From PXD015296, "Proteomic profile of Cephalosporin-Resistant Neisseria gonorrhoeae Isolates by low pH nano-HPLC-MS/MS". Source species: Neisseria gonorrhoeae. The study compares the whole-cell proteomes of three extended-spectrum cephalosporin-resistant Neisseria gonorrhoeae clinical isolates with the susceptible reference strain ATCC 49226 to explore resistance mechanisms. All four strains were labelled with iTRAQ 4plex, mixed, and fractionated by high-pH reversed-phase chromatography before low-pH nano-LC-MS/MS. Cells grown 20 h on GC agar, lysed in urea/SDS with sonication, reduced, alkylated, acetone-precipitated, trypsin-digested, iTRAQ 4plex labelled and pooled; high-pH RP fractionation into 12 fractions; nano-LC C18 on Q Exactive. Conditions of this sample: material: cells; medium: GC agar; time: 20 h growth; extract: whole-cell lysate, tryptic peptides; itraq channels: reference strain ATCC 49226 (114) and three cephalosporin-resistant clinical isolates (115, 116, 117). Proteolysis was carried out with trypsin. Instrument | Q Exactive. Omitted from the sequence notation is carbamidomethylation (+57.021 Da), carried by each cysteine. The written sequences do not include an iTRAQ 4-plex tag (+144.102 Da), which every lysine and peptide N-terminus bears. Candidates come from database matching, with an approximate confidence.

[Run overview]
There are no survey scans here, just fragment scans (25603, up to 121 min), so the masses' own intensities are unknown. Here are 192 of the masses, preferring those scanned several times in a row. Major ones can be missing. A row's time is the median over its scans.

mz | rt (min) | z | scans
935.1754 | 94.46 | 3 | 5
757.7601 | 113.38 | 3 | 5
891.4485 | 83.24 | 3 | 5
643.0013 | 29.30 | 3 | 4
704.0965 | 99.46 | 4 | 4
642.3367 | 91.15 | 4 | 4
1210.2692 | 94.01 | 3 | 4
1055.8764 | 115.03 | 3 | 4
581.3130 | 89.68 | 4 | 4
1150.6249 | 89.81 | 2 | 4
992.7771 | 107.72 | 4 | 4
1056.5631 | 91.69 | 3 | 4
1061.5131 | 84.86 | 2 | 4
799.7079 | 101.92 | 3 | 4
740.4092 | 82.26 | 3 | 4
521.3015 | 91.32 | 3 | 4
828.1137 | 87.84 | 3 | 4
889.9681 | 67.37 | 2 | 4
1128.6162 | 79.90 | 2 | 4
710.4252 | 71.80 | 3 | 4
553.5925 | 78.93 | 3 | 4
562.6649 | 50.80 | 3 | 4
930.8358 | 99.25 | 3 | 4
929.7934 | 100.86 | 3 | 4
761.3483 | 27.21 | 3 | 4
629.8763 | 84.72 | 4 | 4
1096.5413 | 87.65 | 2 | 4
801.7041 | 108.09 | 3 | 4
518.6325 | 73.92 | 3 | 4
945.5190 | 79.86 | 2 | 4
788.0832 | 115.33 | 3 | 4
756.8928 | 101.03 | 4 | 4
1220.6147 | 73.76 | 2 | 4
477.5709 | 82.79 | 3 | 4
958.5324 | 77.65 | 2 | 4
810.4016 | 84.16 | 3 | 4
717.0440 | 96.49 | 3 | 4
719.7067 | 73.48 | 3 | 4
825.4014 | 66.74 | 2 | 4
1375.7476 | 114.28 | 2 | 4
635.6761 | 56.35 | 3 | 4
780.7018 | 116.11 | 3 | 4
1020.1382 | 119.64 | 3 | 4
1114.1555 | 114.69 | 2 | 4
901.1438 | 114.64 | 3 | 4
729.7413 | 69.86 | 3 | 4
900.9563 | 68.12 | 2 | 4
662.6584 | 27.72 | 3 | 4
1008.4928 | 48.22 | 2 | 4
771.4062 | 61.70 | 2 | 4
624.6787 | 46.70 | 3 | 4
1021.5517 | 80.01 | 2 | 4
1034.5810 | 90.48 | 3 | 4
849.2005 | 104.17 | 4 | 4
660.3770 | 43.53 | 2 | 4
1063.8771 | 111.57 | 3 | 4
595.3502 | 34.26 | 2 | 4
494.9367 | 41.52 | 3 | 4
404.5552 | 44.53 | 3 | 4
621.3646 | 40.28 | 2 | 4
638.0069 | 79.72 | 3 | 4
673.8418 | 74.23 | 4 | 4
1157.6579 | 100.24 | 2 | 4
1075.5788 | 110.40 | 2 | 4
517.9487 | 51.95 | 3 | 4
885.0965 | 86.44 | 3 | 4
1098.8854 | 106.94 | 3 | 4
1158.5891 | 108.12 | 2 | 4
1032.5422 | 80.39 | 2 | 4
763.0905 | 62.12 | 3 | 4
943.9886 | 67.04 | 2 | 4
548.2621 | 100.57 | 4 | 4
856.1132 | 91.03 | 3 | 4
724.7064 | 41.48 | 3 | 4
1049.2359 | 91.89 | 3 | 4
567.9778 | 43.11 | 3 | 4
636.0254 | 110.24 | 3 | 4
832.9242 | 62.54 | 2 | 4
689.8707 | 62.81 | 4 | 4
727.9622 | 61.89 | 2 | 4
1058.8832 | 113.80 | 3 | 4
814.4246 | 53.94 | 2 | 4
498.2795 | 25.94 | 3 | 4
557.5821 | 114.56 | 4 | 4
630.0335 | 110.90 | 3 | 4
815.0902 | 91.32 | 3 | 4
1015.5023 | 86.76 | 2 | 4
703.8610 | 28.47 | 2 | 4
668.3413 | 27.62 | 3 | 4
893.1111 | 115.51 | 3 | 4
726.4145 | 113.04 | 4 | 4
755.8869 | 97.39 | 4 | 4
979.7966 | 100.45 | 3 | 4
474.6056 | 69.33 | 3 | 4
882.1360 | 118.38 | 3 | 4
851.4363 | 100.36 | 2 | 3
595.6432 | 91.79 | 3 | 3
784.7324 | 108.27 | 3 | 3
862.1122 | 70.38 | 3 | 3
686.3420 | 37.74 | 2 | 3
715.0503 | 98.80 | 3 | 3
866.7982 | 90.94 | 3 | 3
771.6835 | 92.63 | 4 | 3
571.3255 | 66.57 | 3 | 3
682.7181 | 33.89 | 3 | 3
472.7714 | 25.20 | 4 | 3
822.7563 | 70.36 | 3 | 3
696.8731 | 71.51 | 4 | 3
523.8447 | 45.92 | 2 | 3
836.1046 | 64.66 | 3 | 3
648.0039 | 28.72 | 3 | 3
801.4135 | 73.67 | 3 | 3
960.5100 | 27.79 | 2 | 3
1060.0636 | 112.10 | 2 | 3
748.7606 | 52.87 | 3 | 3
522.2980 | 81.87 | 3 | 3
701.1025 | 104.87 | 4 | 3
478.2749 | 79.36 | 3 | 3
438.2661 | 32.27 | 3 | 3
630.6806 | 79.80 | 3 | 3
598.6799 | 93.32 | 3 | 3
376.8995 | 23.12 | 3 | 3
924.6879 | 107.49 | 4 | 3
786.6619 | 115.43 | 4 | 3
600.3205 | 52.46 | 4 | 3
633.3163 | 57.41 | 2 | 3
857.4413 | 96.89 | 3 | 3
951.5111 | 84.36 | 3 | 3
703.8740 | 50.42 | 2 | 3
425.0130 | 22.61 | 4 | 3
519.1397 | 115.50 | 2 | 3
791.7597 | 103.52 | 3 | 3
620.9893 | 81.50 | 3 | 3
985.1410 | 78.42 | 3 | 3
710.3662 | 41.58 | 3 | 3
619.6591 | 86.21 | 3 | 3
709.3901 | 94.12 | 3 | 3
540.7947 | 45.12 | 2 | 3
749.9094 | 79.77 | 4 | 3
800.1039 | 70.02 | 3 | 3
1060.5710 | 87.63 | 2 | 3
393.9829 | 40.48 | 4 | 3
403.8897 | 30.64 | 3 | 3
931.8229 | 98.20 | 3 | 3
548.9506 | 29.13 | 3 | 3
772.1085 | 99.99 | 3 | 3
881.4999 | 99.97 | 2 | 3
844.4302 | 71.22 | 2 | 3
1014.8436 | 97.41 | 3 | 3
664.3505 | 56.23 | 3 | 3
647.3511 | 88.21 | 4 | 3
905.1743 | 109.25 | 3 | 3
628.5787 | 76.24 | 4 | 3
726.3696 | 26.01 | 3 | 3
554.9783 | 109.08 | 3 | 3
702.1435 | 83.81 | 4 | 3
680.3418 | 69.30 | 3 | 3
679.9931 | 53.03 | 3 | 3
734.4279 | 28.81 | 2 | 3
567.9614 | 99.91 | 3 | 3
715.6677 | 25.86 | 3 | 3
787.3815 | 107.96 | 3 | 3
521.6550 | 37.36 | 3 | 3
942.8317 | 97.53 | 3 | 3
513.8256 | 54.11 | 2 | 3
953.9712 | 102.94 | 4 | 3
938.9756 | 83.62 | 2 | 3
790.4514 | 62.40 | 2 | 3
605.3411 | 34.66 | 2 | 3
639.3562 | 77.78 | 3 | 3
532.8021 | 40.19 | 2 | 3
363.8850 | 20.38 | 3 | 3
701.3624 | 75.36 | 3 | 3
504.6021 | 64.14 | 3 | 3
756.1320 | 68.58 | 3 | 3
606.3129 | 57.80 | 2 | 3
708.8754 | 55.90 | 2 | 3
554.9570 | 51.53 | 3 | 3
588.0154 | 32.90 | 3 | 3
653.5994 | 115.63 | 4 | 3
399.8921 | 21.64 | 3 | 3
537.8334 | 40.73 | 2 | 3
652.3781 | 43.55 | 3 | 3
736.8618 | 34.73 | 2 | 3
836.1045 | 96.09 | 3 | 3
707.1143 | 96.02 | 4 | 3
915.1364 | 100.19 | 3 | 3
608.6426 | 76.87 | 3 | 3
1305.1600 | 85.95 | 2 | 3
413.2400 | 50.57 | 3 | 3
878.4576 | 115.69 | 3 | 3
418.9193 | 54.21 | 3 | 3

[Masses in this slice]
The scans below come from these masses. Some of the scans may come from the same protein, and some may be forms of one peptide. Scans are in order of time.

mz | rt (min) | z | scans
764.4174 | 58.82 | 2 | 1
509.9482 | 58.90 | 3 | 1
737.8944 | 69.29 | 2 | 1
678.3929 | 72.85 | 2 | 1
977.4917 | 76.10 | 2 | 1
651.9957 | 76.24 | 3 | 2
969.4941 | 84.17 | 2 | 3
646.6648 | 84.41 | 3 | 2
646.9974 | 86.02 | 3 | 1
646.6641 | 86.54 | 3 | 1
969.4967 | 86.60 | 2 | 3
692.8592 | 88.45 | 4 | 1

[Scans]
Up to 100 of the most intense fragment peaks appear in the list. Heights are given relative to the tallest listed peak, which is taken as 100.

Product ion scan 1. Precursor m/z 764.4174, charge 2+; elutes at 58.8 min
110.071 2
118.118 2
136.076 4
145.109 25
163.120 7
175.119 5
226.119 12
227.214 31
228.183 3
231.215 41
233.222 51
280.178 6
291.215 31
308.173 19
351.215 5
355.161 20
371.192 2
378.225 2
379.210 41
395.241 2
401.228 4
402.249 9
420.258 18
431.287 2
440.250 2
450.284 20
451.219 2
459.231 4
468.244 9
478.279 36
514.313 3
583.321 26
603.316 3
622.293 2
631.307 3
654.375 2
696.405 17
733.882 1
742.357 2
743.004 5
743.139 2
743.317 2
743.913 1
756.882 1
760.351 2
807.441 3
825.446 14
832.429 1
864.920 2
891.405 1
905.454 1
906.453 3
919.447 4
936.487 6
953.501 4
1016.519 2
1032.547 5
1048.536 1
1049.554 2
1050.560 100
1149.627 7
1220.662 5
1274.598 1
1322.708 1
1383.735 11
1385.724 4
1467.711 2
Marked peaks: Imm-Y = 136.076, tag ion = 145.109, int PQ = 226.119, a1 = 280.178, y1 = 291.215, b1 = 308.173, a2 = 351.215, int PQE = 355.161, int QEL = 371.192, b2 = 379.210, y2-H2O = 402.249, y2 = 420.258, a3 = 450.284, int PQEL = 468.244, b3 = 478.279, y3 = 583.321, int PQELY = 631.307, y4 = 696.405, int PQELYE = 760.351, y5-H2O = 807.441, y5 = 825.446, b6 = 832.429, y6-NH3 = 936.487, y6 = 953.501, y7-H2O = 1032.547, y7 = 1050.560, y8 = 1149.627, y9 = 1220.662
Best match: YAVPQELYEK, 99%

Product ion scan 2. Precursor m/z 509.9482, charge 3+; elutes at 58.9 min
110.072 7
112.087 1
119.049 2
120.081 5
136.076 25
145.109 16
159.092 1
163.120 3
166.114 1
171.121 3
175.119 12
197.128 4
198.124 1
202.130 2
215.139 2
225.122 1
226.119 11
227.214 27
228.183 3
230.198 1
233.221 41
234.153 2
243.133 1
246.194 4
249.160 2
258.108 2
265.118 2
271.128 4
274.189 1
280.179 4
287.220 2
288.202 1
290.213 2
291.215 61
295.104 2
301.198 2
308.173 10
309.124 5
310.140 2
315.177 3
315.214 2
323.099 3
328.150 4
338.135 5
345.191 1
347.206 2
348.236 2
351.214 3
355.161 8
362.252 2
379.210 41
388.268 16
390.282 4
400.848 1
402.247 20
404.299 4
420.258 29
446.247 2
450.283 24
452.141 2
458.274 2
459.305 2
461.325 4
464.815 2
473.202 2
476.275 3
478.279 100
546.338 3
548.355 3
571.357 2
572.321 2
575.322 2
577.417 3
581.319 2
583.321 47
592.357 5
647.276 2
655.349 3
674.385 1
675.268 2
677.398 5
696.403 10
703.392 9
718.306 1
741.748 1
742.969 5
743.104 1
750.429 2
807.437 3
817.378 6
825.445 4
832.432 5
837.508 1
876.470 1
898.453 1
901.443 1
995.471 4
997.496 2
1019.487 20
The same neutral mass as scan 1, in a different charge state and at about the same time. Shared peaks include that scan's b2, b3, b6, y1, y2, y3, y4 and y5.
Marked peaks: Imm-Y = 136.076, tag ion = 145.109, int VP = 197.128, int PQ-CO = 198.124, int EL-CO = 215.139, int EL-H2O = 225.122, int PQ = 226.119, int EL = 243.133, int QE = 258.108, y1-NH3 = 274.189, a1 = 280.179, y1 = 291.215, b1 = 308.173, a2 = 351.214, int PQE = 355.161, b2 = 379.210, y2-H2O = 402.247, y2 = 420.258, a3 = 450.283, b3 = 478.279, y3 = 583.321, y4 = 696.403, b5 = 703.392, y5-H2O = 807.437, y5 = 825.445, b6 = 832.432
Best match: YAVPQELYEK, 99%

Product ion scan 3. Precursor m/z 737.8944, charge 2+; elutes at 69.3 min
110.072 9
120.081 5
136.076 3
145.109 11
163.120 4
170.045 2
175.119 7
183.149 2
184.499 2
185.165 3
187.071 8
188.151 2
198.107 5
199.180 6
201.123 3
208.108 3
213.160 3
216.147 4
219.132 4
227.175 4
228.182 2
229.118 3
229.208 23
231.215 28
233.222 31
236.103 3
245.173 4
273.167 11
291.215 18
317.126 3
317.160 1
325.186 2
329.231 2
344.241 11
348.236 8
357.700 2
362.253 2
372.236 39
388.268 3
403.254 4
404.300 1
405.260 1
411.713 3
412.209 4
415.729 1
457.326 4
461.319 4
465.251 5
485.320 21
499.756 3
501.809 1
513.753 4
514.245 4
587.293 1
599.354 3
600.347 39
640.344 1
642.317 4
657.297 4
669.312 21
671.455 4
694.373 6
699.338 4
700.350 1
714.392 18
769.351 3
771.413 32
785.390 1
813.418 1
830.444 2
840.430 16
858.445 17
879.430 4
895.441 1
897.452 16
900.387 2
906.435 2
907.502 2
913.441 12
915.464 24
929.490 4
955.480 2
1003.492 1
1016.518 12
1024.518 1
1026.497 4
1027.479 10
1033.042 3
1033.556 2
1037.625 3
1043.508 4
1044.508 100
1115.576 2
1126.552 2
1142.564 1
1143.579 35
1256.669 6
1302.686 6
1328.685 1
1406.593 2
Marked peaks: tag ion = 145.109, int VL-CO = 185.165, int GE = 187.071, int LL-CO = 199.180, y2-H2O = 201.123, int VL = 213.160, y2 = 219.132, int LL = 227.175, int LD = 229.118, a2 = 245.173, b2 = 273.167, a3 = 344.241, b3 = 372.236, a4 = 457.326, b4 = 485.320, b5 = 600.347, b6 = 714.392, b7 = 771.413, a8 = 830.444, b8-H2O = 840.430, b8 = 858.445, b9-H2O = 897.452, b9 = 915.464, a10 = 1016.518, b10-H2O = 1026.497, b10-NH3 = 1027.479, b10 = 1044.508, a11 = 1115.576, b11-NH3 = 1126.552, b11 = 1143.579, b12 = 1256.669
Best match: GAVLDNGSGEVLLS, 99%

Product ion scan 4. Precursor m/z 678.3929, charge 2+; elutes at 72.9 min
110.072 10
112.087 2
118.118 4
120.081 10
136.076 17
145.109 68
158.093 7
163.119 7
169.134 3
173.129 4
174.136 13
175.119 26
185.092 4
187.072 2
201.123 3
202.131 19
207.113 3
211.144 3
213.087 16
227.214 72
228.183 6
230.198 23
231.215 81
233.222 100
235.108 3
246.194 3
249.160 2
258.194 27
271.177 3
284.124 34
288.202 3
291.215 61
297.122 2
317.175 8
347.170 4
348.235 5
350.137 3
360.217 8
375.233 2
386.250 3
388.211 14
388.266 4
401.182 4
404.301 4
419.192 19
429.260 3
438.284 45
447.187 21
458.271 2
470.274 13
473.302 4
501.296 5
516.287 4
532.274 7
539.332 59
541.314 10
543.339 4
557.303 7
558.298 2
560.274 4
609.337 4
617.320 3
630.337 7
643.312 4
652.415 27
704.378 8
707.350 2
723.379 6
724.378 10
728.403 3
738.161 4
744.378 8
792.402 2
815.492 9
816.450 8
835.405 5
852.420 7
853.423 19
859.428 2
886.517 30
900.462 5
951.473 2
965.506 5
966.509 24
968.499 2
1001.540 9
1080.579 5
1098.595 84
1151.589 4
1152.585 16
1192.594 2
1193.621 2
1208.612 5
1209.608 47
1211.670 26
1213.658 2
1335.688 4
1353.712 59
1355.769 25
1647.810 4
Marked peaks: Imm-F = 120.081, Imm-Y = 136.076, tag ion = 145.109, a1 = 230.198, b1 = 258.194, int PDA = 284.124, y1 = 291.215, int DAY = 350.137, y2 = 438.284, int PDAY = 447.187, b3 = 470.274, y3 = 539.332, b4 = 541.314, int PDAYI = 560.274, y4 = 652.415, b5 = 704.378, y6 = 886.517, y7 = 1001.540, y8-H2O = 1080.579, y8 = 1098.595
Best match: LPDAYITFK, 99%

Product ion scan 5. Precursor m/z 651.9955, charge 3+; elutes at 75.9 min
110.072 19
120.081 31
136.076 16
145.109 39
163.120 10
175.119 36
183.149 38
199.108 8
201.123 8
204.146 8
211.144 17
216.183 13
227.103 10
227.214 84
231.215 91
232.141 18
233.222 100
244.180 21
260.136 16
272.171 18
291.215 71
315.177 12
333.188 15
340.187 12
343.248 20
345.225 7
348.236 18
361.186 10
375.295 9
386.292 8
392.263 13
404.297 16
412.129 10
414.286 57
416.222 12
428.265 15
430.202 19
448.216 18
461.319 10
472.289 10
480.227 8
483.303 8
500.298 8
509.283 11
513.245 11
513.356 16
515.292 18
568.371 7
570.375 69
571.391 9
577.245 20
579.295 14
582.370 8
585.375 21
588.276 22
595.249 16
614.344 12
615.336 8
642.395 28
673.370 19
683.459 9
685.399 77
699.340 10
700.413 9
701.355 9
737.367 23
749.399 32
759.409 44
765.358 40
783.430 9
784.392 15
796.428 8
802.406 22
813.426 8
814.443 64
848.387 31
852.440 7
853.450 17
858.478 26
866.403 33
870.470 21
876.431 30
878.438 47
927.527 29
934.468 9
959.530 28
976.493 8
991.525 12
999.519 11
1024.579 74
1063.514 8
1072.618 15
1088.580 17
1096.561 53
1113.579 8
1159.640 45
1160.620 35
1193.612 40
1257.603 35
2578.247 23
Marked peaks: tag ion = 145.109, y1 = 175.119, a1 = 232.141, b1 = 260.136, y3-H2O = 315.177, y3 = 333.188, b2 = 361.186, b3-H2O = 430.202, b3 = 448.216, y4 = 480.227, y5-CH4SO = 515.292, b4-H2O = 577.245, y5 = 579.295, b5-CH4SO = 588.276, b4 = 595.249, y7-CH4SO = 685.399, b6-CH4SO = 701.355, a6 = 737.367, y7 = 749.399, b6 = 765.358, b7-CH4SO = 802.406, y8-CH4SO = 814.443, b7-H2O = 848.387, b7 = 866.403, y8 = 878.438, y9-CH4SO = 927.527, y9 = 991.525, y10-CH4SO = 1024.579, y10 = 1088.580
Best match: DTSM(ox)GLTPLEGLVM(ox)GTR, 99%

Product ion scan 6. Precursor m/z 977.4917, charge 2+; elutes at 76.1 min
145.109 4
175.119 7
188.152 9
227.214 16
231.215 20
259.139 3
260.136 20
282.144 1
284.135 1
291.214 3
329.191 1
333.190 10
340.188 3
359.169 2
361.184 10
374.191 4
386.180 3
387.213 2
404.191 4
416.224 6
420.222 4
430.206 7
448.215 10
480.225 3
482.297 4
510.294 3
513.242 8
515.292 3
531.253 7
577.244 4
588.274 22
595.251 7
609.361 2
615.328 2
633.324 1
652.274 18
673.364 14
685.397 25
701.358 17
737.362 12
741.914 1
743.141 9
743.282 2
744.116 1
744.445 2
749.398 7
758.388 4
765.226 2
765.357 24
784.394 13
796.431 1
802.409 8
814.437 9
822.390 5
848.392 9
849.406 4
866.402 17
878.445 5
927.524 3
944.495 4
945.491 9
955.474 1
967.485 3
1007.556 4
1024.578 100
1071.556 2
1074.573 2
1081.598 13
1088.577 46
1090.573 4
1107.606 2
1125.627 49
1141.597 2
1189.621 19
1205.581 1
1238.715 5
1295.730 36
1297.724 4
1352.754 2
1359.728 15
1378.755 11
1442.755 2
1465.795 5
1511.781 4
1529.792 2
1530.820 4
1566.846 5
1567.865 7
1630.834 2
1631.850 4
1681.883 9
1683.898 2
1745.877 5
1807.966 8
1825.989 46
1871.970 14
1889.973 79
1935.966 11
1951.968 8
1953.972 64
Same neutral mass as scan 5, in a different charge state and at about the same time. Recurring here: that scan's b6, b7, y1, y3, y4, y7, y8 and y10.
Marked peaks: tag ion = 145.109, y1 = 175.119, y2-NH3 = 259.139, b1 = 260.136, y3 = 333.190, int PLE = 340.188, b2 = 361.184, y4-CH4SO = 416.224, a3 = 420.222, b3-H2O = 430.206, b3 = 448.215, y4 = 480.225, int PLEGL = 510.294, y5-CH4SO = 515.292, b4-CH4SO = 531.253, b4-H2O = 577.244, b5-CH4SO = 588.274, b4 = 595.251, int PLEGLV = 609.361, b5 = 652.274, y7-CH4SO = 685.397, b6-CH4SO = 701.358, a6 = 737.362, y7 = 749.398, b6 = 765.357, b7-CH4SO = 802.409, y8-CH4SO = 814.437, b7-H2O = 848.392, b7 = 866.402, y8 = 878.445, y9-CH4SO = 927.524, precursor-CH4SO 2+ = 945.491, y10-CH4SO = 1024.578, y10-NH3 = 1071.556, y10 = 1088.577, y11-CH4SO = 1125.627, y11 = 1189.621, b10 = 1205.581, y12-CH4SO = 1238.715, y13-CH4SO = 1295.730, y13 = 1359.728, y15-CH4SO = 1529.792, precursor = 1953.972
Best match: DTSM(ox)GLTPLEGLVM(ox)GTR, 99%

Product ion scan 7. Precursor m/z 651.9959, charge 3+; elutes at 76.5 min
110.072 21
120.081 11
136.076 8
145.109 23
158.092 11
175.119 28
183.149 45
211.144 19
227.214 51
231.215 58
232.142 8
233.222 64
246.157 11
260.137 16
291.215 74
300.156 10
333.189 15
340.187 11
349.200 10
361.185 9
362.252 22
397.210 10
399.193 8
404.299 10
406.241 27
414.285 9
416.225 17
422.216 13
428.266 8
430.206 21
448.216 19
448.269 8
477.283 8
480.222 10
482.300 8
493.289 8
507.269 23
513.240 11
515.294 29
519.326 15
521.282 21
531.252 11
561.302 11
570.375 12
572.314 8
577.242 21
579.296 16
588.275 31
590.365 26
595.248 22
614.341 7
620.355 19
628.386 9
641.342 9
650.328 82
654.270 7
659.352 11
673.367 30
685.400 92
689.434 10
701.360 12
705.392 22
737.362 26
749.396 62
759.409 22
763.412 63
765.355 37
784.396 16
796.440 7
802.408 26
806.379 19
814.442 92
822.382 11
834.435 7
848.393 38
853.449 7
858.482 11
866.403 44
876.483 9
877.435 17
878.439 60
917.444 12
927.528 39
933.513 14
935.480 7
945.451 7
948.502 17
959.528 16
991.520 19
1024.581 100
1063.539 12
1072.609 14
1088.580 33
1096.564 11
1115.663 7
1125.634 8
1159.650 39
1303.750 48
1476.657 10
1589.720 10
The same precursor as scan 5. Recurring here: that scan's y1, y3, y4, y5, y7, y8, y9 and y10.
Marked peaks: tag ion = 145.109, y1-NH3 = 158.092, y1 = 175.119, a1 = 232.142, b1 = 260.137, int LEG = 300.156, y3 = 333.189, int PLE = 340.187, b2 = 361.185, int PLEG = 397.210, y4-CH4SO = 416.225, b3-H2O = 430.206, b3 = 448.216, y4 = 480.222, y5-CH4SO = 515.294, b4-CH4SO = 531.252, b4-H2O = 577.242, y5 = 579.296, b5-CH4SO = 588.275, b4 = 595.248, y7-CH4SO = 685.400, b6-CH4SO = 701.360, a6 = 737.362, y7 = 749.396, b6 = 765.355, b7-CH4SO = 802.408, y8-CH4SO = 814.442, b7-H2O = 848.393, b7 = 866.403, y8 = 878.439, y9-CH4SO = 927.528, b8-H2O = 945.451, y9 = 991.520, y10-CH4SO = 1024.581, y10 = 1088.580
Best match: DTSM(ox)GLTPLEGLVM(ox)GTR, 99%

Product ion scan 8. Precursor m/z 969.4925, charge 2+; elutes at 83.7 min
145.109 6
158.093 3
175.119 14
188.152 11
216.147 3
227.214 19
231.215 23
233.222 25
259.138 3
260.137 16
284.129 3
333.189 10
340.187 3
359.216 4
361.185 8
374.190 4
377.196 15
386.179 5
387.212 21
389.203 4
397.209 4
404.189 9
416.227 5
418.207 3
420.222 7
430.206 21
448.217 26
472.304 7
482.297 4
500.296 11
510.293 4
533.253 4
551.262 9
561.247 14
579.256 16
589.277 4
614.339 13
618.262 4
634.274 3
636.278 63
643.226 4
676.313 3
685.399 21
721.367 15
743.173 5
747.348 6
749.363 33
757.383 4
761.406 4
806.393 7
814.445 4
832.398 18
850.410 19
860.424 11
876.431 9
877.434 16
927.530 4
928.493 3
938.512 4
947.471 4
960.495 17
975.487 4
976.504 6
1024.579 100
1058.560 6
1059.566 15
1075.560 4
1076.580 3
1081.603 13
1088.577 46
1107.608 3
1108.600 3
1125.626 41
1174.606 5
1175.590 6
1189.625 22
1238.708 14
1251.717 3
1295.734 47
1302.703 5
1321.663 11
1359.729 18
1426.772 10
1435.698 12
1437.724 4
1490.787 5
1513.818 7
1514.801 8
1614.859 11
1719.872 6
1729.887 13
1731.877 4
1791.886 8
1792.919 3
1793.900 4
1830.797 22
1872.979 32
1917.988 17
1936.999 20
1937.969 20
Against scan 5, this peptide measures about 15.99 Da lighter. Recurring here: scan 5's b1, b2, b3, y1, y3 and y10. Shifted by that mass: scan 5's b4 to 579.256, b6 to 749.363, b7 to 850.410.
Marked peaks: tag ion = 145.109, y1-NH3 = 158.093, y1 = 175.119, y2-NH3 = 259.138, b1 = 260.137, y3 = 333.189, int PLE = 340.187, b2 = 361.185, int PLEG = 397.209, y4-CH4SO = 416.227, a3 = 420.222, b3-H2O = 430.206, b3 = 448.217, int PLEGL = 510.293, a4 = 551.262, b4-H2O = 561.247, b4 = 579.256, b5-H2O = 618.262, b5 = 636.278, y7-CH4SO = 685.399, a6 = 721.367, b6 = 749.363, y8-CH4SO = 814.445, b7-H2O = 832.398, b7 = 850.410, y8-H2O = 860.424, y9-CH4SO = 927.530, b8 = 947.471, precursor-H2O 2+ = 960.495, y10-CH4SO = 1024.579, y10 = 1088.577, y11-CH4SO = 1125.626, y11 = 1189.625, y12-CH4SO = 1238.708, y13-CH4SO = 1295.734, y12 = 1302.703, y13 = 1359.729, y14-CH4SO = 1426.772, y16-CH4SO = 1614.859, precursor = 1937.969
Best match: DTSMGLTPLEGLVM(ox)GTR, 99%

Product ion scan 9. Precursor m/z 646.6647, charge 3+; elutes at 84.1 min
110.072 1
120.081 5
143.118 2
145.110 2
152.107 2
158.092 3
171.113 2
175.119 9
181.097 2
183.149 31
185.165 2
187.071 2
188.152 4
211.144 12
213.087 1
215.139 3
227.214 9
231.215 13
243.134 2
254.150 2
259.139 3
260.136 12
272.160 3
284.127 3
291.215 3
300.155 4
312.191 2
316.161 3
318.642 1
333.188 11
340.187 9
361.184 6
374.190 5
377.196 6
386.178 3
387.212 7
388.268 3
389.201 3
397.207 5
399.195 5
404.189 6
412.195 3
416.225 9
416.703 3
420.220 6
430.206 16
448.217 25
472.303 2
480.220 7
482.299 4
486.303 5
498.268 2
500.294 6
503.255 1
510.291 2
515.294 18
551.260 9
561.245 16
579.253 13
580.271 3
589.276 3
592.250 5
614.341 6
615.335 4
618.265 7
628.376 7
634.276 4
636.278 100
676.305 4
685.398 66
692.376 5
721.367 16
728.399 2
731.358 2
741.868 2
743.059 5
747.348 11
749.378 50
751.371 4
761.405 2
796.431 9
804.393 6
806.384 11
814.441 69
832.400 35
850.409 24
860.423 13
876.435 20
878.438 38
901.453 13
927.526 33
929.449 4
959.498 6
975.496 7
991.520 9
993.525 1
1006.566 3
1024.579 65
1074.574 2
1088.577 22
Same neutral mass as scan 8, at another charge and at about the same time. Recurring here: that scan's b2, b3, b4, b5, b7, y1, y3 and y10.
Marked peaks: tag ion = 145.110, y1-NH3 = 158.092, y1 = 175.119, int GLT-H2O = 254.150, y2-NH3 = 259.139, b1 = 260.136, int GLT = 272.160, int LEG = 300.155, int LTP = 312.191, y3-NH3 = 316.161, y3 = 333.188, int PLE = 340.187, b2 = 361.184, int PLEG = 397.207, y4-CH4SO = 416.225, a3 = 420.220, b3-H2O = 430.206, b3 = 448.217, y4 = 480.220, int PLEGL = 510.291, y5-CH4SO = 515.294, a4 = 551.260, b4-H2O = 561.245, b4 = 579.253, b5-H2O = 618.265, y6-CH4SO = 628.376, b5 = 636.278, y7-CH4SO = 685.398, y6 = 692.376, b6-H2O = 731.358, y8-CH4SO = 814.441, b7-H2O = 832.400, b7 = 850.409, y8-H2O = 860.423, y8 = 878.438, y9-CH4SO = 927.526, b8-H2O = 929.449, y9 = 991.520, y10-CH4SO = 1024.579, y10 = 1088.577
Best match: DTSMGLTPLEGLVM(ox)GTR, 99%
Probable second peptide in the scan: AGNLNFDVVIASPDAMR (3+), giving y3 = 377.196, b3 = 387.212, b4 = 500.294, y5 = 589.276, b5 = 614.341, y6 = 676.305, y7 = 747.348, b6 = 761.405, b7 = 876.435, y9 = 959.498, b8 = 975.496, b9 = 1074.574

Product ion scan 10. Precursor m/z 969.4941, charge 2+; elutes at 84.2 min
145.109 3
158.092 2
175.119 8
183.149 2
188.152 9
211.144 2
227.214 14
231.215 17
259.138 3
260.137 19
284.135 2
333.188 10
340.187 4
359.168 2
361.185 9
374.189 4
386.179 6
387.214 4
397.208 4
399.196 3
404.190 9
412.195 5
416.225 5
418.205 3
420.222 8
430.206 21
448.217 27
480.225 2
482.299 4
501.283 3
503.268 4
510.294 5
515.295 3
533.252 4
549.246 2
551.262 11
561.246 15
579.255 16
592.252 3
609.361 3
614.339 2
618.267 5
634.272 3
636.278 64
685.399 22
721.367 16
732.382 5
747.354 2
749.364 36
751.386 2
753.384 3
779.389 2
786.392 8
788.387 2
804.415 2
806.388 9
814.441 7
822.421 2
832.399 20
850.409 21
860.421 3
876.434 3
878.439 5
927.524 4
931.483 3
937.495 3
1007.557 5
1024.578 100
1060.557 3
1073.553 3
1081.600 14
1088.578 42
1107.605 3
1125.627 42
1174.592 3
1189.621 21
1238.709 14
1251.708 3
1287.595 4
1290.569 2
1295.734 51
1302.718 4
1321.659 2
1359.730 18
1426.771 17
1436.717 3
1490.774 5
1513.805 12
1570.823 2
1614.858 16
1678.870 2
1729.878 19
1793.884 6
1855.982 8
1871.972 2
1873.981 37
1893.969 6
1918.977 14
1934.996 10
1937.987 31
The same neutral mass as scan 9, at another charge and at about the same time. Recurring here: that scan's b4, b5, b7, y1, y3, y4, y8 and y10.
Marked peaks: tag ion = 145.109, y1-NH3 = 158.092, y1 = 175.119, y2-NH3 = 259.138, b1 = 260.137, y3 = 333.188, int PLE = 340.187, b2 = 361.185, int PLEG = 397.208, y4-CH4SO = 416.225, a3 = 420.222, b3-H2O = 430.206, b3 = 448.217, y4 = 480.225, int PLEGL = 510.294, y5-CH4SO = 515.295, a4 = 551.262, b4-H2O = 561.246, b4 = 579.255, int PLEGLV = 609.361, b5-H2O = 618.267, b5 = 636.278, y7-CH4SO = 685.399, a6 = 721.367, b6 = 749.364, y8-CH4SO = 814.441, a7 = 822.421, b7-H2O = 832.399, b7 = 850.409, y8 = 878.439, y9-CH4SO = 927.524, precursor-CH4SO 2+ = 937.495, y10-CH4SO = 1024.578, b9 = 1060.557, y10 = 1088.578, y11-CH4SO = 1125.627, y11 = 1189.621, y12-CH4SO = 1238.709, y13-CH4SO = 1295.734, y12 = 1302.718, y13 = 1359.730, y14-CH4SO = 1426.771, y14 = 1490.774, y15-CH4SO = 1513.805, y16-CH4SO = 1614.858, precursor = 1937.987
Best match: DTSMGLTPLEGLVM(ox)GTR, 99%

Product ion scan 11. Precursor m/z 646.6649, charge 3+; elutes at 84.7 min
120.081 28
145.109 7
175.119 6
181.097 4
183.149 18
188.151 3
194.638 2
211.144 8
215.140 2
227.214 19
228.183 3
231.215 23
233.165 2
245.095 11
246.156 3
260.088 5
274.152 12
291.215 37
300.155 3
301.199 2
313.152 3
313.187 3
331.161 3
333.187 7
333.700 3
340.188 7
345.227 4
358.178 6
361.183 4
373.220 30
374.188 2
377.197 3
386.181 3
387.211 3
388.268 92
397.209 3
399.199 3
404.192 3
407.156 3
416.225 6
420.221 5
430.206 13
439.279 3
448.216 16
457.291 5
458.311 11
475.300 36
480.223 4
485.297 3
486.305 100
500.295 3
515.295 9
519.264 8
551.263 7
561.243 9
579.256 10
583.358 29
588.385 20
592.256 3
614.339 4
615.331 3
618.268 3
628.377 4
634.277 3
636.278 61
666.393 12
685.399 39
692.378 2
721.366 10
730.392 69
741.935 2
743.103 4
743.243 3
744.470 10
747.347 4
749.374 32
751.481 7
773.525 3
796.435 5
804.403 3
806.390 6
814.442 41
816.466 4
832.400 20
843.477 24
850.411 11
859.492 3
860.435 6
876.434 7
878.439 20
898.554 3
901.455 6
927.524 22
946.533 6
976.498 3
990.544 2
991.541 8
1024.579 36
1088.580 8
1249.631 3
The same precursor as scan 9. The peaks in common include that scan's b5, b7, y1, y3, y4, y6, y8 and y10.
Marked peaks: tag ion = 145.109, y1 = 175.119, int LEG = 300.155, y3 = 333.187, int PLE = 340.188, b2 = 361.183, int PLEG = 397.209, y4-CH4SO = 416.225, a3 = 420.221, b3-H2O = 430.206, b3 = 448.216, y4 = 480.223, y5-CH4SO = 515.295, a4 = 551.263, b4-H2O = 561.243, b4 = 579.256, b5-H2O = 618.268, y6-CH4SO = 628.377, b5 = 636.278, y7-CH4SO = 685.399, y6 = 692.378, y8-CH4SO = 814.442, b7-H2O = 832.400, b7 = 850.411, y8-H2O = 860.435, y8 = 878.439, y9-CH4SO = 927.524, y10-CH4SO = 1024.579, y10 = 1088.580
Best match: DTSMGLTPLEGLVM(ox)GTR, 99%
Probable second peptide in the scan: EVLPM(ox)LFSDGVISPK (3+), giving y1 = 291.215, b2 = 373.220, y2 = 388.268, y3 = 475.300, b3 = 486.305, b4 = 583.358, y4 = 588.385, b5 = 730.392, y6 = 744.470, b6 = 843.477, y8 = 946.533, b7 = 990.544, b10 = 1249.631

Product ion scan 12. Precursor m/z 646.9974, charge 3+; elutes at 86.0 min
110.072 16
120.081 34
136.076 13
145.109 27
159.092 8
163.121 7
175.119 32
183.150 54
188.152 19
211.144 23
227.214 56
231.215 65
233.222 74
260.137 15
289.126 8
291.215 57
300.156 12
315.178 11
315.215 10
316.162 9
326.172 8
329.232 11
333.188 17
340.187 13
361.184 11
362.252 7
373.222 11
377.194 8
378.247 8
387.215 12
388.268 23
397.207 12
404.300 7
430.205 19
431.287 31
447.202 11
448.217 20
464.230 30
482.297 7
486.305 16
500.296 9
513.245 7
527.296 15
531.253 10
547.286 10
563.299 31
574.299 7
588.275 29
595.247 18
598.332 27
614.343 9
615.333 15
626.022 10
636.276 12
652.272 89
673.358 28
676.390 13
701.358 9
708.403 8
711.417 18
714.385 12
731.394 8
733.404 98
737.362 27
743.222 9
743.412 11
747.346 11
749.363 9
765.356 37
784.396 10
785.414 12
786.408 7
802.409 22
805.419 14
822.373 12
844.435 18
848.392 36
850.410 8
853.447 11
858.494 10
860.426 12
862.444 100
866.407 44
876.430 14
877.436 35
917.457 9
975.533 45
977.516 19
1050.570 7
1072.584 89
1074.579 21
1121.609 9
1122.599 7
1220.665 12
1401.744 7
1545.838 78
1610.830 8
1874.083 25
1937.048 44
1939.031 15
Marked peaks: tag ion = 145.109, y1 = 175.119, b1 = 260.137, int LEG = 300.156, y3-H2O = 315.178, y3-NH3 = 316.162, y3 = 333.188, int PLE = 340.187, b2 = 361.184, int PLEG = 397.207, b3-H2O = 430.205, y4-NH3 = 447.202, b3 = 448.217, y4 = 464.230, b4-CH4SO = 531.253, y5 = 563.299, b5-CH4SO = 588.275, b4 = 595.247, b5 = 652.272, b6-CH4SO = 701.358, y7 = 733.404, a6 = 737.362, b6-H2O = 747.346, b6 = 765.356, b7-CH4SO = 802.409, y8-H2O = 844.435, b7-H2O = 848.392, y8 = 862.444, b7 = 866.407, y9 = 975.533, y10 = 1072.584
Best match: DTSM(ox)GLTPLEGLVMGTR isolated at M+1, 99%

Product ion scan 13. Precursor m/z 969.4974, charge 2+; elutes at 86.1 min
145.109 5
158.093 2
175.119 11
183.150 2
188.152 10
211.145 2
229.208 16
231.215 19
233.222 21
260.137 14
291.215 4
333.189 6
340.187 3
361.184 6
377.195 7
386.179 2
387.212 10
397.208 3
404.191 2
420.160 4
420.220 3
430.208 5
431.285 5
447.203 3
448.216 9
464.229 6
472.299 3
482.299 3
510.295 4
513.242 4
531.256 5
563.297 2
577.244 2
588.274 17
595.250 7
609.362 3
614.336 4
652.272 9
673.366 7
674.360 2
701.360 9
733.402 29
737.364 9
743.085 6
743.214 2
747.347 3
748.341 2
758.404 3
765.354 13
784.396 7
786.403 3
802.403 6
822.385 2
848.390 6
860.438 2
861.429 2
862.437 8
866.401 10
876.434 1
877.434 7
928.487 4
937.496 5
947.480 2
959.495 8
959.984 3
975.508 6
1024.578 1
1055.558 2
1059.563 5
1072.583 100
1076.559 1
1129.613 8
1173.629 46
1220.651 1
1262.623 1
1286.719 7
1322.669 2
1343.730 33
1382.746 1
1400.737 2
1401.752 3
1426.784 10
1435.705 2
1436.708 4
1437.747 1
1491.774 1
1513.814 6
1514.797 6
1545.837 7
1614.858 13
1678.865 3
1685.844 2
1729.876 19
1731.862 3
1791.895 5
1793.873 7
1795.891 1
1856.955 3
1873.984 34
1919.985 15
The same precursor as scan 10, but 2 min later. A modification may sit on another residue here, which would move the fragments between the two sites. Shared peaks include scan 10's b1, b2, b3, y1 and y3.
Marked peaks: tag ion = 145.109, y1-NH3 = 158.093, y1 = 175.119, int PL-CO = 183.150, int PL = 211.145, b1 = 260.137, y3 = 333.189, int PLE = 340.187, b2 = 361.184, int PLEG = 397.208, a3 = 420.220, b3-H2O = 430.208, y4-NH3 = 447.203, b3 = 448.216, y4 = 464.229, int PLEGL = 510.295, b4-CH4SO = 531.256, y5 = 563.297, b4-H2O = 577.244, b5-CH4SO = 588.274, b4 = 595.250, int PLEGLV = 609.362, b5 = 652.272, b6-CH4SO = 701.360, y7 = 733.402, a6 = 737.364, b6-H2O = 747.347, b6 = 765.354, b7-CH4SO = 802.403, b7-H2O = 848.390, y8 = 862.437, b7 = 866.401, precursor-CH4SO 2+ = 937.496, y10-NH3 = 1055.558, y10 = 1072.583, y11 = 1173.629, y12 = 1286.719, y13 = 1343.730, y15-CH4SO = 1513.814, y16-CH4SO = 1614.858, y16 = 1678.865
Best match: DTSM(ox)GLTPLEGLVMGTR, 99%

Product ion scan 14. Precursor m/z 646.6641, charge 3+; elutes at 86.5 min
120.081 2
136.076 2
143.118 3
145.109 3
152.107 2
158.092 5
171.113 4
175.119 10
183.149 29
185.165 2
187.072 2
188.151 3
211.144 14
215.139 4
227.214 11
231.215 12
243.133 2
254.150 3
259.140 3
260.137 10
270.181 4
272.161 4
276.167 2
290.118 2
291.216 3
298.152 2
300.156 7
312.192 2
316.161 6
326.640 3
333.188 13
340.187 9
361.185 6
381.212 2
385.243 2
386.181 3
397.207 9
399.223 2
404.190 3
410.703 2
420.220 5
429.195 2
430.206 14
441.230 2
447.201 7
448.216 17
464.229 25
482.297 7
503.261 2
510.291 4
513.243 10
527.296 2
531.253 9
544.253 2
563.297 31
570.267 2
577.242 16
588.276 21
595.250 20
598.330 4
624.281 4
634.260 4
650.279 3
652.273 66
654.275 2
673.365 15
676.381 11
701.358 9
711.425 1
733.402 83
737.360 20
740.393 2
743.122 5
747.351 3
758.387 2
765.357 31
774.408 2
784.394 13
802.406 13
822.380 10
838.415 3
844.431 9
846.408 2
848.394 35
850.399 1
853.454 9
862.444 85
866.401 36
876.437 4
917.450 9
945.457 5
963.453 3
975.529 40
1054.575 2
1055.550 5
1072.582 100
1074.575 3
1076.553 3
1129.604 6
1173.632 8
Same neutral mass as scan 8, in a different charge state, but 3 min later. A modification may sit on another residue here, which would move the fragments between the two sites. Recurring here: that scan's b1, b2, b3, y1 and y3.
Marked peaks: int GL-CO = 143.118, tag ion = 145.109, y1-NH3 = 158.092, int GL = 171.113, y1 = 175.119, int PL-CO = 183.149, int EG = 187.072, int PL = 211.144, int LT = 215.139, int LE = 243.133, int GLT-H2O = 254.150, y2-NH3 = 259.140, b1 = 260.137, int GLV = 270.181, int GLT = 272.161, y2 = 276.167, int MGT = 290.118, int LEG = 300.156, int LTP = 312.192, y3-NH3 = 316.161, y3 = 333.188, int PLE = 340.187, b2 = 361.185, int PLEG = 397.207, int EGLV = 399.223, a3 = 420.220, b3-H2O = 430.206, y4-NH3 = 447.201, b3 = 448.216, y4 = 464.229, int PLEGL = 510.291, b4-CH4SO = 531.253, y5 = 563.297, b4-H2O = 577.242, b5-CH4SO = 588.276, b4 = 595.250, a5 = 624.281, b5-H2O = 634.260, b5 = 652.273, y6 = 676.381, b6-CH4SO = 701.358, y7 = 733.402, a6 = 737.360, b6-H2O = 747.351, b6 = 765.357, b7-CH4SO = 802.406, a7 = 838.415, y8-H2O = 844.431, b7-H2O = 848.394, y8 = 862.444, b7 = 866.401, b8 = 963.453, y9 = 975.529, y10-H2O = 1054.575, y10-NH3 = 1055.550, y10 = 1072.582, y11 = 1173.632
Best match: DTSM(ox)GLTPLEGLVMGTR, 99%

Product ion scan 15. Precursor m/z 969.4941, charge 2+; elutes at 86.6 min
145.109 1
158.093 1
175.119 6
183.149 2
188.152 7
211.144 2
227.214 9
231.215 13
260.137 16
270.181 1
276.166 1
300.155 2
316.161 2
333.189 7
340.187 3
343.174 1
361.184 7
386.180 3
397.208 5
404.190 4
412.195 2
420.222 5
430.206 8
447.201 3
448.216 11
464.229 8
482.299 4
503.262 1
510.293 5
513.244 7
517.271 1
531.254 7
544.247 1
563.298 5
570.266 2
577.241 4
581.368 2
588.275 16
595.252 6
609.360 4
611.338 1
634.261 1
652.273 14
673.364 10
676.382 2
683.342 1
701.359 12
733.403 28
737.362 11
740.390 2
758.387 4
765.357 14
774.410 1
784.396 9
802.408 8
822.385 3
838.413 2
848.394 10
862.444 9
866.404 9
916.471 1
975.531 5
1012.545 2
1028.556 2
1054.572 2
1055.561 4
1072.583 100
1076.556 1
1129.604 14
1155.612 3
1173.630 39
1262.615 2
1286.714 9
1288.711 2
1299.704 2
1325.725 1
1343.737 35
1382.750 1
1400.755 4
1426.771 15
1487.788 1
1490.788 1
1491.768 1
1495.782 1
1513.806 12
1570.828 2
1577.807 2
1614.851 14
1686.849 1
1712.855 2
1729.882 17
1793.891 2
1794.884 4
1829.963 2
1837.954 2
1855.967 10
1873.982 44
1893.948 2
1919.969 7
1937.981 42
Same precursor as scan 10, but 2 min later. A modification may sit on another residue here, which would move the fragments between the two sites. The peaks in common include that scan's b1, b2, b3, y1 and y3.
Marked peaks: tag ion = 145.109, y1-NH3 = 158.093, y1 = 175.119, int PL-CO = 183.149, int PL = 211.144, b1 = 260.137, int GLV = 270.181, y2 = 276.166, int LEG = 300.155, y3-NH3 = 316.161, y3 = 333.189, int PLE = 340.187, b2-H2O = 343.174, b2 = 361.184, int PLEG = 397.208, a3 = 420.222, b3-H2O = 430.206, y4-NH3 = 447.201, b3 = 448.216, y4 = 464.229, int PLEGL = 510.293, b4-CH4SO = 531.254, y5 = 563.298, b4-H2O = 577.241, b5-CH4SO = 588.275, b4 = 595.252, int PLEGLV = 609.360, b5-H2O = 634.261, b5 = 652.273, y6 = 676.382, b6-CH4SO = 701.359, y7 = 733.403, a6 = 737.362, b6 = 765.357, b7-CH4SO = 802.408, a7 = 838.413, b7-H2O = 848.394, y8 = 862.444, b7 = 866.404, y9 = 975.531, b9-CH4SO = 1012.545, y10-H2O = 1054.572, y10-NH3 = 1055.561, y10 = 1072.583, y11-H2O = 1155.612, y11 = 1173.630, b11 = 1262.615, y12 = 1286.714, y13-H2O = 1325.725, y13 = 1343.737, y14-CH4SO = 1426.771, y15-CH4SO = 1513.806, y15 = 1577.807, y16-CH4SO = 1614.851, precursor = 1937.981
Best match: DTSM(ox)GLTPLEGLVMGTR, 99%

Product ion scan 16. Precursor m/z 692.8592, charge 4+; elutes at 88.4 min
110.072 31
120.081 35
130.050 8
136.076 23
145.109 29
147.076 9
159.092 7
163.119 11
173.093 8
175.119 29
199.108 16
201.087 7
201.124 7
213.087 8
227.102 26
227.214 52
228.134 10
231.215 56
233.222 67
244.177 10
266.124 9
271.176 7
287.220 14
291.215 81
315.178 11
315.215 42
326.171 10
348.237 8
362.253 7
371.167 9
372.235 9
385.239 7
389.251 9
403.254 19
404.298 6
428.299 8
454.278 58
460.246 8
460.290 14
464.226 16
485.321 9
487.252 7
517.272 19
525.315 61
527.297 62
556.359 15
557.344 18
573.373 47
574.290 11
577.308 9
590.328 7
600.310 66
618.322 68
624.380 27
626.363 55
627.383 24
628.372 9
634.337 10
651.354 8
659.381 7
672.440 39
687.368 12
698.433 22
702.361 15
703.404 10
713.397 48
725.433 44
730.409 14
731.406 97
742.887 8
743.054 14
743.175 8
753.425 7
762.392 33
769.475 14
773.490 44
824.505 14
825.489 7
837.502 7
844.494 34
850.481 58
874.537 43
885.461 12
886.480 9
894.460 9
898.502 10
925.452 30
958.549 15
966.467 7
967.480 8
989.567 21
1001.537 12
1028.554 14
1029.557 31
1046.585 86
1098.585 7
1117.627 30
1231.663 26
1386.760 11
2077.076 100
Marked peaks: Imm-H = 110.072, Imm-F = 120.081, Imm-Y = 136.076, tag ion = 145.109, a2 = 287.220, y1 = 291.215, b2 = 315.215, int LPN(deam) = 326.171, y2 = 454.278, y3 = 525.315, b4 = 527.297, y4 = 624.380, b5 = 626.363, b6 = 725.433, y5 = 753.425, b7 = 824.505, y6 = 850.481, b15-H2O 2+ = 885.461, b15 2+ = 894.460
Best match: GLPN(deam)VVVFDTSFHQTMPEVAYK, 98%

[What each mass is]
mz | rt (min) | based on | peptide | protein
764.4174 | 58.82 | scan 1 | YAVPQELYEK | ackA
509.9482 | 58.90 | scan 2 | YAVPQELYEK | ackA
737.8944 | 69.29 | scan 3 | GAVLDNGSGEVLLS | ackA
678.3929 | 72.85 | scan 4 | LPDAYITFK | ackA
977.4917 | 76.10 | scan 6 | DTSM(ox)GLTPLEGLVM(ox)GTR | ackA
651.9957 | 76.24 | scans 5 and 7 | DTSM(ox)GLTPLEGLVM(ox)GTR | ackA
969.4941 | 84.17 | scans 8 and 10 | DTSMGLTPLEGLVM(ox)GTR | ackA
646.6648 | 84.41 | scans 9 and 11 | DTSMGLTPLEGLVM(ox)GTR | ackA
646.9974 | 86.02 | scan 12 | DTSM(ox)GLTPLEGLVMGTR isolated at M+1 | ackA
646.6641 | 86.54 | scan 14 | DTSM(ox)GLTPLEGLVMGTR | ackA
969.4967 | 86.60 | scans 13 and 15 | DTSM(ox)GLTPLEGLVMGTR | ackA
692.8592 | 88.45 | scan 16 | GLPN(deam)VVVFDTSFHQTMPEVAYK | ackA

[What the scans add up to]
- Scans 1, 2, 3, 4, 5, 6, 7, 8, 9, 10, 11, 12, 13, 14, 15 and 16: 5 peptides of Acetate kinase (ackA, A0AB74ESE0). These scans cover residues 28-41, 49-57, 148-179 and 233-249 of its 408 residues.